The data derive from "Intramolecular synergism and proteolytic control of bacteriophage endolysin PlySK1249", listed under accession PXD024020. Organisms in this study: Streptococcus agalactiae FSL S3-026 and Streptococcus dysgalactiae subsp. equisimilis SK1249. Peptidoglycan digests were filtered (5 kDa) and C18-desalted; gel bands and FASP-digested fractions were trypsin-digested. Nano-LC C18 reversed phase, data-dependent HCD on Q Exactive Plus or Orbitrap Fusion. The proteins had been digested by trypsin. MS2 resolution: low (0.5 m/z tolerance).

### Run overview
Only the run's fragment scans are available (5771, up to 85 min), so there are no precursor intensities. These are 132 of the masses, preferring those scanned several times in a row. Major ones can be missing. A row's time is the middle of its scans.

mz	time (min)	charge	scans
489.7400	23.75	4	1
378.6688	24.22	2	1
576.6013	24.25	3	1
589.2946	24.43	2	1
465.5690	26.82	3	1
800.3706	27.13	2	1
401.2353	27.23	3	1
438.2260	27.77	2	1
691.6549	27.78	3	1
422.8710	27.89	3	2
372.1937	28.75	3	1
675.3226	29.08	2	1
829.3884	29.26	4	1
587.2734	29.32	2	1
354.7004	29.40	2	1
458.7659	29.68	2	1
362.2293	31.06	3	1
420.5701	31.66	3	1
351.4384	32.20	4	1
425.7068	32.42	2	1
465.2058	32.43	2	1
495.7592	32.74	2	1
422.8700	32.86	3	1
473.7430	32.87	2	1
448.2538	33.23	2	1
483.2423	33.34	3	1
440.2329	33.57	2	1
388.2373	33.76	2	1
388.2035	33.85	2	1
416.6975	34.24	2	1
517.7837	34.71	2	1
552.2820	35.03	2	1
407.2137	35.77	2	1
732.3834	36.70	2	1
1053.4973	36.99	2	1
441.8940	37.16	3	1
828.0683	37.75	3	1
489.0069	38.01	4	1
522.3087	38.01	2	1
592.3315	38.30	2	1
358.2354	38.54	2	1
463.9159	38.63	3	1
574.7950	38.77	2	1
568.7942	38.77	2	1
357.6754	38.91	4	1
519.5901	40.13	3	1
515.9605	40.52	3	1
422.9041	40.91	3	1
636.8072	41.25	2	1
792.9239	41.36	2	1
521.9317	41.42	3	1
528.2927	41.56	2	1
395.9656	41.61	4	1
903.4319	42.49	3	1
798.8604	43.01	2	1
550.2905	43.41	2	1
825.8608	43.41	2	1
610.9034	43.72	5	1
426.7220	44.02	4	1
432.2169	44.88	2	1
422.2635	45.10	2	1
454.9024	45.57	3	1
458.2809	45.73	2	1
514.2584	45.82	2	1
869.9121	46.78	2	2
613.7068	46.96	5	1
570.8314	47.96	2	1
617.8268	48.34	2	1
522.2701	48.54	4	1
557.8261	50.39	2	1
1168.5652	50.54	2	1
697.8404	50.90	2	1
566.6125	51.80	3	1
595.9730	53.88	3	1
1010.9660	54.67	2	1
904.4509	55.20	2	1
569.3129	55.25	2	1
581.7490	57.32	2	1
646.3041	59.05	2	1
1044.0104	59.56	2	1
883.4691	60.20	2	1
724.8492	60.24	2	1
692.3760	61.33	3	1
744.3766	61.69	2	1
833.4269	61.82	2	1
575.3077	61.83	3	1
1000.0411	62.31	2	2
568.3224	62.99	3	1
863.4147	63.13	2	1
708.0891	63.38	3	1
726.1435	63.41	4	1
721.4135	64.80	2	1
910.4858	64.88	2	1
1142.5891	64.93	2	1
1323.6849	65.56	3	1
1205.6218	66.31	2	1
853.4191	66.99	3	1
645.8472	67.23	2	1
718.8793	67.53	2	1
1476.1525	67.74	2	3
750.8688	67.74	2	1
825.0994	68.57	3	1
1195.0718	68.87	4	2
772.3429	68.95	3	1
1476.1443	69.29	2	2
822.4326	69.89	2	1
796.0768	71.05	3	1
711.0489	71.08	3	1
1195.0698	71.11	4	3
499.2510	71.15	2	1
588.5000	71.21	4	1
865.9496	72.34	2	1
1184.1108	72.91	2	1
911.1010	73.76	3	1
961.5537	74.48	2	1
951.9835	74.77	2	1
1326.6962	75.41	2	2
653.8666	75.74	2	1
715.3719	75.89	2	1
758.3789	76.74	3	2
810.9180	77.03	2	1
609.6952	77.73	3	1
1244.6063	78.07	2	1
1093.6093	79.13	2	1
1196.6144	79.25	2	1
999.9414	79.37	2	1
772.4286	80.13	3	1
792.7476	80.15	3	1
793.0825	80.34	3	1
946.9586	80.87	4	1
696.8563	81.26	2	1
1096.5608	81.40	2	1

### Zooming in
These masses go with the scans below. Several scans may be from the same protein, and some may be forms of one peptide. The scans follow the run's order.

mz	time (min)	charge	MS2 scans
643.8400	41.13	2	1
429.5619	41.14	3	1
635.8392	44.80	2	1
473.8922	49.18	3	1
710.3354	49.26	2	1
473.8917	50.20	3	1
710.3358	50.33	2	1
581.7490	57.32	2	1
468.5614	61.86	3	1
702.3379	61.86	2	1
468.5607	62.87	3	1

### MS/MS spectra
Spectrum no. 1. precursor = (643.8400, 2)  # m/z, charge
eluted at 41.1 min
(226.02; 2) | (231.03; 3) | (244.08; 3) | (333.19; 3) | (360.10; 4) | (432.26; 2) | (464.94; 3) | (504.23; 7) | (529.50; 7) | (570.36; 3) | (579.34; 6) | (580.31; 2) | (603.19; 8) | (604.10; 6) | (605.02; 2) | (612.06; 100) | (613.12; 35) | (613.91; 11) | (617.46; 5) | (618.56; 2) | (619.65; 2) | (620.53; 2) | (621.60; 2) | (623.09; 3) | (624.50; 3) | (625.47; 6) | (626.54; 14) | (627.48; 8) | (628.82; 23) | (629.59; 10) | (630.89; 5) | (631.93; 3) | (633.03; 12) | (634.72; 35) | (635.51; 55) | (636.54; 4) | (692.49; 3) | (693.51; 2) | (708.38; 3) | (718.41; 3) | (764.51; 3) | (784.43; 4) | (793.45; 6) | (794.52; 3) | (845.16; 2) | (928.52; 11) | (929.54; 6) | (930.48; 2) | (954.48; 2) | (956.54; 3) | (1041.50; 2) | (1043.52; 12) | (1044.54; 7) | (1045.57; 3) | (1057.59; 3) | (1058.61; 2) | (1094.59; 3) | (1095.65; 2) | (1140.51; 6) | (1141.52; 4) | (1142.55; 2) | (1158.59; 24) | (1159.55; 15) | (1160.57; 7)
Sequence: KDSYTIM(ox)VSVK (near certain, 99%)
From: Glucosaminidase domain-containing protein (lytG, R4Z8D7)
Ions assigned: 244.08 -> b2, 333.19 -> y3, 432.26 -> y4, 579.34 -> y5, 580.31 -> y5 iso1, 634.72 -> p-H2O(2+), 692.49 -> y6, 708.38 -> b6, 793.45 -> y7, 794.52 -> y7 iso1, 954.48 -> b8, 956.54 -> y8, 1041.50 -> b9, 1043.52 -> y9, 1044.54 -> y9 iso1, 1158.59 -> y10, 1159.55 -> y10 iso1

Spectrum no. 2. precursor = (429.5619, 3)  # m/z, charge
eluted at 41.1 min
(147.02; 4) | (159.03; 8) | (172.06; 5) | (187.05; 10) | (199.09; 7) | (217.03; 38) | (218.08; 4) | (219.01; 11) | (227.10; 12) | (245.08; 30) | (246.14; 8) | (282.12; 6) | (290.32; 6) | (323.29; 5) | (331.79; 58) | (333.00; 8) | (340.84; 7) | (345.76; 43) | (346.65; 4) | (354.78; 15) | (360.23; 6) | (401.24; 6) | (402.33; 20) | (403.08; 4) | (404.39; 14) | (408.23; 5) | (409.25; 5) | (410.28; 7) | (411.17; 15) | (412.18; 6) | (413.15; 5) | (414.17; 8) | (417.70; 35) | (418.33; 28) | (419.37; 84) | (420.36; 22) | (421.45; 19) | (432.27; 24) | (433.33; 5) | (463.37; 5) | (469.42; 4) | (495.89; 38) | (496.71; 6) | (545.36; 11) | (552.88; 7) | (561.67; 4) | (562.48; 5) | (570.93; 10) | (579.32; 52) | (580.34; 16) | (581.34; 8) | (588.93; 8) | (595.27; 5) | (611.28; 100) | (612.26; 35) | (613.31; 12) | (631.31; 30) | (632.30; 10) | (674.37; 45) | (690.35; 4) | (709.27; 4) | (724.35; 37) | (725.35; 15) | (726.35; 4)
Sequence: KDSYTIM(ox)VSVK (very likely, 95%)
From: Glucosaminidase domain-containing protein (lytG, R4Z8D7)
Ions assigned: 147.02 -> y1, 227.10 -> b2-NH3, 290.32 -> y5(2+), 345.76 -> b6-H2O(2+), 354.78 -> b6(2+), 414.17 -> y4-H2O, 419.37 -> b7-H2O(2+), 432.27 -> y4, 433.33 -> y4 iso1, 570.93 -> b10(2+) or y10-H2O(2+), 579.32 -> y5, 580.34 -> y5 iso1, 595.27 -> b5

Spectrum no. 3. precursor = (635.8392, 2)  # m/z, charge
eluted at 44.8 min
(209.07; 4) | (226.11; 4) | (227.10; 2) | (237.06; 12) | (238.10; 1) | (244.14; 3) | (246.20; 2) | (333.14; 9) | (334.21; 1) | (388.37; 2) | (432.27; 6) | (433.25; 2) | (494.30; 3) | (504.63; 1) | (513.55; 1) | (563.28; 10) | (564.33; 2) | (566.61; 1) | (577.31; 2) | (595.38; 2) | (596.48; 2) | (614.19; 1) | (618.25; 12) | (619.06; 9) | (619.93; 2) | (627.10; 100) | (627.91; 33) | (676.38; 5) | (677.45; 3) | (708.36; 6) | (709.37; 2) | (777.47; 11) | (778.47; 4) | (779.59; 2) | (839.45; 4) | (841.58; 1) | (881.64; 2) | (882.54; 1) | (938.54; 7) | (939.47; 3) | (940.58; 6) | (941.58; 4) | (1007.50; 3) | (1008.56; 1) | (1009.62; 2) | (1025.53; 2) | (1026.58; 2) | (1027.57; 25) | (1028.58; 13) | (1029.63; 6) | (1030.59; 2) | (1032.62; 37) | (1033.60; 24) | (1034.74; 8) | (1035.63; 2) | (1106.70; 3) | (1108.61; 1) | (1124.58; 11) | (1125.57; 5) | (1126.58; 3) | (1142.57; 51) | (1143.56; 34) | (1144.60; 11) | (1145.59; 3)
Relative to scan 1, this peptide measures about 16.00 Da lighter. The peaks in common include that scan's b2, b6, y3 and y4. Shifted by that mass: that scan's b8 to 938.54, b9 to 1025.53, y5 to 563.28, y6 to 676.38, y7 to 777.47.
Sequence: KDSYTIMVSVK (near certain, 99%)
From: Glucosaminidase domain-containing protein (lytG, R4Z8D7)
Ions assigned: 226.11 -> b2-H2O, 244.14 -> b2, 246.20 -> y2, 333.14 -> y3, 432.27 -> y4, 433.25 -> y4 iso1, 494.30 -> b4, 563.28 -> y5, 564.33 -> y5 iso1, 627.10 -> p-H2O(2+), 676.38 -> y6, 677.45 -> y6 iso1, 708.36 -> b6, 709.37 -> b6 iso1, 777.47 -> y7, 778.47 -> y7 iso1, 839.45 -> b7, 938.54 -> b8, 939.47 -> b8 iso1, 940.58 -> y8, 941.58 -> y8 iso1, 1007.50 -> b9-H2O, 1025.53 -> b9, 1026.58 -> b9 iso1, 1027.57 -> y9, 1028.58 -> y9 iso1, 1106.70 -> b10-H2O, 1124.58 -> b10, 1142.57 -> y10, 1143.56 -> y10 iso1

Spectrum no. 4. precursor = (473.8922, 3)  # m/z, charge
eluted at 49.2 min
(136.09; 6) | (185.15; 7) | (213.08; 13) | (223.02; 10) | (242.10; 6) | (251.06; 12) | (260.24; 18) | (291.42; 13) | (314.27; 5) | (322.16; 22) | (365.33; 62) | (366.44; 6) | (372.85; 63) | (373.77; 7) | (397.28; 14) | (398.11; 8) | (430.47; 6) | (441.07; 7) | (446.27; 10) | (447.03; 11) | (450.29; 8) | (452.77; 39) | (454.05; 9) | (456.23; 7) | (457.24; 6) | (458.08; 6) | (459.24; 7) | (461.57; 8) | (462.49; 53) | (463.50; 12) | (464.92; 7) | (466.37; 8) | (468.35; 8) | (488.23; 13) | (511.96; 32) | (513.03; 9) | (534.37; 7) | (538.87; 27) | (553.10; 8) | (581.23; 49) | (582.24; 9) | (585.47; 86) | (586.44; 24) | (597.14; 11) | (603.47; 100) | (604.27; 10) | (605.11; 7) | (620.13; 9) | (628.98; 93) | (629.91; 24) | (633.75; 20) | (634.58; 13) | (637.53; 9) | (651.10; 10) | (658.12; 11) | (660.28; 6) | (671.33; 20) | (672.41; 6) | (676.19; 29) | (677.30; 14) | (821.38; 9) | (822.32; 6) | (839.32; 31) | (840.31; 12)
Sequence: YSM(ox)YDYLAHIK (near certain, 99%)
From: Glucosaminidase domain-containing protein (lytG, R4Z8D7)
Ions assigned: 251.06 -> b2, 260.24 -> y2, 291.42 -> y5(2+), 372.85 -> y6(2+), 397.28 -> y3, 430.47 -> y7(2+), 450.29 -> y4-H2O, 468.35 -> y4, 511.96 -> y8(2+), 581.23 -> b9(2+), 585.47 -> y9(2+), 628.98 -> y10(2+), 637.53 -> b10(2+), 676.19 -> b5, 677.30 -> b5 iso1, 839.32 -> b6, 840.31 -> b6 iso1

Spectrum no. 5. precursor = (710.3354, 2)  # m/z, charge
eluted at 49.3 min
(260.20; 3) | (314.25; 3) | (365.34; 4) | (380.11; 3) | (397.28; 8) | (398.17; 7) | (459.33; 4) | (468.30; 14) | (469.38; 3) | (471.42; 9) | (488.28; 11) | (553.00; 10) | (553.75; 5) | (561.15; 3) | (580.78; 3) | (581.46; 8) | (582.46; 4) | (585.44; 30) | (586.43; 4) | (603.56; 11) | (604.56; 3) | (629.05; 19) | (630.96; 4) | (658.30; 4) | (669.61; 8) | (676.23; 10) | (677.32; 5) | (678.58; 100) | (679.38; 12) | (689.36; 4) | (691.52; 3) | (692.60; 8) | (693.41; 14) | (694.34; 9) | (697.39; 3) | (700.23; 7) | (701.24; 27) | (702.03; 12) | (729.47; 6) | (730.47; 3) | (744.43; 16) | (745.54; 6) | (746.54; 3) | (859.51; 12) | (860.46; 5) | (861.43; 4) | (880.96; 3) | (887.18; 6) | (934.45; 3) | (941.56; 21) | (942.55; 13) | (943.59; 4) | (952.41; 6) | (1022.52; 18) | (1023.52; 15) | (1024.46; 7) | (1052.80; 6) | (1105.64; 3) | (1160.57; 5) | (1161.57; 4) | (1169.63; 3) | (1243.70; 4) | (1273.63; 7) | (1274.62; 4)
The same neutral mass as scan 4, at another charge and at about the same time. Shared peaks include that scan's b5, y2, y3, y4, y9(2+) and y10(2+).
Sequence: YSM(ox)YDYLAHIK (near certain, 99%)
From: Glucosaminidase domain-containing protein (lytG, R4Z8D7)
Ions assigned: 260.20 -> y2, 380.11 -> b3-H2O, 397.28 -> y3, 398.17 -> b3, 468.30 -> y4, 469.38 -> y4 iso1, 561.15 -> b4, 581.46 -> y5, 582.46 -> y5 iso1, 585.44 -> y9(2+), 629.05 -> y10(2+), 658.30 -> b5-H2O, 676.23 -> b5, 677.32 -> b5 iso1, 701.24 -> p-H2O(2+), 744.43 -> y6, 745.54 -> y6 iso1, 859.51 -> y7, 860.46 -> y7 iso1, 934.45 -> b7-H2O, 952.41 -> b7, 1022.52 -> y8, 1160.57 -> b9, 1161.57 -> b9 iso1, 1169.63 -> y9, 1273.63 -> b10, 1274.62 -> b10 iso1

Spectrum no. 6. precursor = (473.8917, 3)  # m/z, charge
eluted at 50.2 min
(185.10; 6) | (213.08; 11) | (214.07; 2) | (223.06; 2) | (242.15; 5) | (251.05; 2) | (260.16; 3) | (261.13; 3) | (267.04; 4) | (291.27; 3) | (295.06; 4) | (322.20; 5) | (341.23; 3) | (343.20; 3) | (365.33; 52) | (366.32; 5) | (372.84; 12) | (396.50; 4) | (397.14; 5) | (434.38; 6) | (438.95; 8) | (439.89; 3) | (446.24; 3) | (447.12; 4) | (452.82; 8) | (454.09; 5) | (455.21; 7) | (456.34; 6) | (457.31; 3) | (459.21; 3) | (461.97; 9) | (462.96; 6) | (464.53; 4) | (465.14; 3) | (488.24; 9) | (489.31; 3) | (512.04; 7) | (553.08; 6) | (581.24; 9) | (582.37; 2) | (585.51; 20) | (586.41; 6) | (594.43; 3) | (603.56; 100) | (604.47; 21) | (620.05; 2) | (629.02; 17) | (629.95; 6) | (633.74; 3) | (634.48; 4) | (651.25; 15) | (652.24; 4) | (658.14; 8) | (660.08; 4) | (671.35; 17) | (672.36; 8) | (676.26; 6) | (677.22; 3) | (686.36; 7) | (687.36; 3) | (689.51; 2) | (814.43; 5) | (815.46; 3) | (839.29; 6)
Same precursor as scan 4. The peaks in common include that scan's b2, b5, b6, y2, y3, y6(2+), y9(2+) and y10(2+).
Sequence: YSM(ox)YDYLAHIK (very likely, 90%)
From: Glucosaminidase domain-containing protein (lytG, R4Z8D7)
Ions assigned: 223.06 -> a2, 251.05 -> b2, 260.16 -> y2, 372.84 -> y6(2+), 397.14 -> y3, 581.24 -> y5 or b9(2+), 585.51 -> y9(2+), 629.02 -> y10(2+), 658.14 -> b5-H2O, 676.26 -> b5, 677.22 -> b5 iso1, 839.29 -> b6

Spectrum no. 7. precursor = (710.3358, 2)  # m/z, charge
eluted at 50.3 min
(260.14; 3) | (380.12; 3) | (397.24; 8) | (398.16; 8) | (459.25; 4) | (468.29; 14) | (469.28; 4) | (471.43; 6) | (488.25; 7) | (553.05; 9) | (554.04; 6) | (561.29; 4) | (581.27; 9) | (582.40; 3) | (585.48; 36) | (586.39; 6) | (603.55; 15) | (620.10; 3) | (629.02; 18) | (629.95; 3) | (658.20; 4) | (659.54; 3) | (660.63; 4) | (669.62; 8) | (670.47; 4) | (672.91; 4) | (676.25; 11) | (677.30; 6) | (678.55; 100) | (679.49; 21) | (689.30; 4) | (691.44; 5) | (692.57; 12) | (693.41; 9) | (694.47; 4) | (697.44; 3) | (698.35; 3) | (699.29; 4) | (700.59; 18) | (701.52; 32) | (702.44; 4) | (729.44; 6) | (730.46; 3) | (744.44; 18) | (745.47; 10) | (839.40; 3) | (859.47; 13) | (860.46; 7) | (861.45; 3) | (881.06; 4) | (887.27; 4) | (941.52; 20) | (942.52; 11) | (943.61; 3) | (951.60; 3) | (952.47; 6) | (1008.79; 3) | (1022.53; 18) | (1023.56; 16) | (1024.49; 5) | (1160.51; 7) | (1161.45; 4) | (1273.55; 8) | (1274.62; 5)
Same precursor as scan 5. Shared peaks include scan 5's y2, y3, y4, y6, y7, y8, y9(2+) and y10(2+).
Sequence: YSM(ox)YDYLAHIK (near certain, 99%)
From: Glucosaminidase domain-containing protein (lytG, R4Z8D7)
Ions assigned: 260.14 -> y2, 380.12 -> b3-H2O, 397.24 -> y3, 398.16 -> b3, 468.29 -> y4, 469.28 -> y4 iso1, 561.29 -> b4, 585.48 -> y9(2+), 629.02 -> y10(2+), 658.20 -> b5-H2O, 676.25 -> b5, 677.30 -> b5 iso1, 701.52 -> p-H2O(2+), 744.44 -> y6, 745.47 -> y6 iso1, 839.40 -> b6, 859.47 -> y7, 860.46 -> y7 iso1, 952.47 -> b7, 1022.53 -> y8, 1160.51 -> b9, 1161.45 -> b9 iso1, 1273.55 -> b10, 1274.62 -> b10 iso1

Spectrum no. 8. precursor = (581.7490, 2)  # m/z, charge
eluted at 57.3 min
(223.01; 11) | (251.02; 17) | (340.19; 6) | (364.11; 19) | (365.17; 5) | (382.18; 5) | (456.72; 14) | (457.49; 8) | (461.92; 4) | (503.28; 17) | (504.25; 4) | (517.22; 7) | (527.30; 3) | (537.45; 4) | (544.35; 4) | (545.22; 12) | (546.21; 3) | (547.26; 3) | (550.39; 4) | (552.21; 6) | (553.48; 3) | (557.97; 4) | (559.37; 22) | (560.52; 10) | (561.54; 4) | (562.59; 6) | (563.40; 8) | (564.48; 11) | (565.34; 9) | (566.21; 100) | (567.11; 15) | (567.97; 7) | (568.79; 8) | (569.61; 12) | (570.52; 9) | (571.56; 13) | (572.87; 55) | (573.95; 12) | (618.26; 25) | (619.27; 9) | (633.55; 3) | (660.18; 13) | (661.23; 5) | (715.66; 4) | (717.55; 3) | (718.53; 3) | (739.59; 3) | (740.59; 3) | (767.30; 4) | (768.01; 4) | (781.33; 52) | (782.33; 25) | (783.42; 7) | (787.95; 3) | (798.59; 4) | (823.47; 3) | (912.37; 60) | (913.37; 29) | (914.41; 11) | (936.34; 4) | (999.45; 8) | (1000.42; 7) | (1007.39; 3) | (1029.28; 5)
Sequence: YSMYDYLAH (near certain, 99%)
From: Glucosaminidase domain-containing protein (lytG, R4Z8D7)
Ions assigned: 223.01 -> a2, 251.02 -> b2, 340.19 -> y3, 364.11 -> b3-H2O, 365.17 -> b3-H2O iso1, 382.18 -> b3, 456.72 -> y7(2+), 503.28 -> y4, 504.25 -> y4 iso1, 517.22 -> a4, 545.22 -> b4, 546.21 -> b4 iso1, 572.87 -> p-H2O(2+), 618.26 -> y5, 619.27 -> y5 iso1, 660.18 -> b5, 661.23 -> b5 iso1, 781.33 -> y6, 782.33 -> y6 iso1, 912.37 -> y7, 913.37 -> y7 iso1, 936.34 -> b7, 999.45 -> y8, 1007.39 -> b8

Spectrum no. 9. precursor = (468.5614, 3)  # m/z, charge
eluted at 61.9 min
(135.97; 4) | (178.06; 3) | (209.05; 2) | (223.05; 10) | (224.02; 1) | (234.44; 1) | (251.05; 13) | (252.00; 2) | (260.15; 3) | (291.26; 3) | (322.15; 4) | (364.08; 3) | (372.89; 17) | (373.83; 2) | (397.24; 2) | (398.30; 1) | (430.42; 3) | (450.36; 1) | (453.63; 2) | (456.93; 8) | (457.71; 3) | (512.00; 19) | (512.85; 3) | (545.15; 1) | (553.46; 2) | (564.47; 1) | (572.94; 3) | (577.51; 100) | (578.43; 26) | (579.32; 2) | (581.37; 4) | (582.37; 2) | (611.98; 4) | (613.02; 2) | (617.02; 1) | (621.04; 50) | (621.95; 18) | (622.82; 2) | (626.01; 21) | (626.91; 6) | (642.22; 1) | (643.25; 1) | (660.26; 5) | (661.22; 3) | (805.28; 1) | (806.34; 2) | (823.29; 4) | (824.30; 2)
Compared with scan 6, this peptide measures about 15.99 Da lighter. Shared peaks include scan 6's b2, y2, y3 and y6(2+). Shifted by that mass, divided by the ion's charge: scan 6's b5 to 660.26, b6 to 823.29, y9(2+) to 577.51, y10(2+) to 621.04.
Sequence: YSMYDYLAHIK (near certain, 99%)
From: Glucosaminidase domain-containing protein (lytG, R4Z8D7)
Ions assigned: 223.05 -> a2, 251.05 -> b2, 260.15 -> y2, 291.26 -> y5(2+), 364.08 -> b3-H2O, 372.89 -> y6(2+), 397.24 -> y3, 430.42 -> y7(2+), 512.00 -> y8(2+), 572.94 -> b9(2+), 577.51 -> y9(2+), 581.37 -> y5, 582.37 -> y5 iso1, 611.98 -> y10-H2O(2+), 621.04 -> y10(2+), 660.26 -> b5, 661.22 -> b5 iso1, 823.29 -> b6, 824.30 -> b6 iso1

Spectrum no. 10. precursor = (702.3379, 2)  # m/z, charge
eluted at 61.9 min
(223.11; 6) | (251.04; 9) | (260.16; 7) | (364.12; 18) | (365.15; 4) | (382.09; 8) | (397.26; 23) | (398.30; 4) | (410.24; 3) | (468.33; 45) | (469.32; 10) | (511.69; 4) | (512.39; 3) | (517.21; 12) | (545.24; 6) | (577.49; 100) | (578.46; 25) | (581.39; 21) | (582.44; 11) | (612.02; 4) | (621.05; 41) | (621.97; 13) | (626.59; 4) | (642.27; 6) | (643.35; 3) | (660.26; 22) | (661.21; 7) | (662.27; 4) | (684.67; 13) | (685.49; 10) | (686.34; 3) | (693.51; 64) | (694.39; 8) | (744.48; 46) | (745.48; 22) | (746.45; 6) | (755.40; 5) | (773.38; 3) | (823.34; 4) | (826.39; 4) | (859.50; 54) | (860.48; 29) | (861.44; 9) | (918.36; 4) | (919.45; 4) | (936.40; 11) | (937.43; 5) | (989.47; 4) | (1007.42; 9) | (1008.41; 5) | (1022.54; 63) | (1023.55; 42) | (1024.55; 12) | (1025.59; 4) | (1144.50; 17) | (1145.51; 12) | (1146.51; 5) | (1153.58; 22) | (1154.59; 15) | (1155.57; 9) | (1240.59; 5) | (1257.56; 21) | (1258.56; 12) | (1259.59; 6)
Same neutral mass as scan 9, in a different charge state and at about the same time. The peaks in common include scan 9's b5, b6, y2, y3, y5, y8(2+), y9(2+) and y10(2+).
Sequence: YSMYDYLAHIK (near certain, 99%)
From: Glucosaminidase domain-containing protein (lytG, R4Z8D7)
Ions assigned: 223.11 -> a2, 251.04 -> b2, 260.16 -> y2, 364.12 -> b3-H2O, 382.09 -> b3, 397.26 -> y3, 398.30 -> y3 iso1, 468.33 -> y4, 469.32 -> y4 iso1, 511.69 -> y8(2+), 517.21 -> a4, 545.24 -> b4, 577.49 -> y9(2+), 581.39 -> y5, 582.44 -> y5 iso1, 621.05 -> y10(2+), 642.27 -> b5-H2O, 643.35 -> b5-H2O iso1, 660.26 -> b5, 661.21 -> b5 iso1, 693.51 -> p-H2O(2+), 744.48 -> y6, 745.48 -> y6 iso1, 823.34 -> b6, 859.50 -> y7, 860.48 -> y7 iso1, 918.36 -> b7-H2O, 936.40 -> b7, 937.43 -> b7 iso1, 989.47 -> b8-H2O, 1007.42 -> b8, 1008.41 -> b8 iso1, 1022.54 -> y8, 1023.55 -> y8 iso1, 1144.50 -> b9, 1145.51 -> b9 iso1, 1153.58 -> y9, 1154.59 -> y9 iso1, 1240.59 -> y10, 1257.56 -> b10, 1258.56 -> b10 iso1

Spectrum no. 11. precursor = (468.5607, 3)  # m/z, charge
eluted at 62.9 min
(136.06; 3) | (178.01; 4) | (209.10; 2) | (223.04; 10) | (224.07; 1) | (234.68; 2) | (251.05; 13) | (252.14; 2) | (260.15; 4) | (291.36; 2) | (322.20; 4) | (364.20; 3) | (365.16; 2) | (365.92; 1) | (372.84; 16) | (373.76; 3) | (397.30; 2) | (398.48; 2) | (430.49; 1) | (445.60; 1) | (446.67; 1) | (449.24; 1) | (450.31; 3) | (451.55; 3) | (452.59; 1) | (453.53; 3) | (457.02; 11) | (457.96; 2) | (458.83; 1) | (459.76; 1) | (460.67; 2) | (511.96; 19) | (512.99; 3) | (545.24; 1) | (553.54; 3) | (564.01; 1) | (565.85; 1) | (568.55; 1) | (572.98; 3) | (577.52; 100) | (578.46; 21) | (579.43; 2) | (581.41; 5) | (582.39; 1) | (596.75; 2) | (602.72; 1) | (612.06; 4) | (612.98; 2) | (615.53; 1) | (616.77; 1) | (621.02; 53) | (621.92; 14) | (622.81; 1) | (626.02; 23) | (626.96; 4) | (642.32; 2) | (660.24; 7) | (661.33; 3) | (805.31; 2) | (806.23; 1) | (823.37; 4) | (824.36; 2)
Same neutral mass as scan 10, at another charge. The peaks in common include that scan's b2, b5, b6, y2, y5, y8(2+), y9(2+) and y10(2+).
Sequence: YSMYDYLAHIK (near certain, 99%)
From: Glucosaminidase domain-containing protein (lytG, R4Z8D7)
Ions assigned: 223.04 -> a2, 251.05 -> b2, 260.15 -> y2, 372.84 -> y6(2+), 450.31 -> y4-H2O, 511.96 -> y8(2+), 572.98 -> b9(2+), 577.52 -> y9(2+), 581.41 -> y5, 582.39 -> y5 iso1, 621.02 -> y10(2+), 660.24 -> b5, 661.33 -> b5 iso1, 823.37 -> b6, 824.36 -> b6 iso1

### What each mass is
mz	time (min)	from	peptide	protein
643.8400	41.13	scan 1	KDSYTIM(ox)VSVK	lytG
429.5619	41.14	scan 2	KDSYTIM(ox)VSVK	lytG
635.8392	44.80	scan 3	KDSYTIMVSVK	lytG
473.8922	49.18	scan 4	YSM(ox)YDYLAHIK	lytG
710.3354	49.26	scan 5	YSM(ox)YDYLAHIK	lytG
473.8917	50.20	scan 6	YSM(ox)YDYLAHIK	lytG
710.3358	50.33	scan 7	YSM(ox)YDYLAHIK	lytG
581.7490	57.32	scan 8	YSMYDYLAH	lytG
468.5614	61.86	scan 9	YSMYDYLAHIK	lytG
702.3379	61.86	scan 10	YSMYDYLAHIK	lytG
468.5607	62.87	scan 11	YSMYDYLAHIK	lytG

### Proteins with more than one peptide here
- Scans 1, 2, 3, 4, 5, 6, 7, 8, 9, 10 and 11: 3 peptides of Glucosaminidase domain-containing protein (lytG, R4Z8D7). These scans cover residues 126-136 and 143-153 of its 191 residues.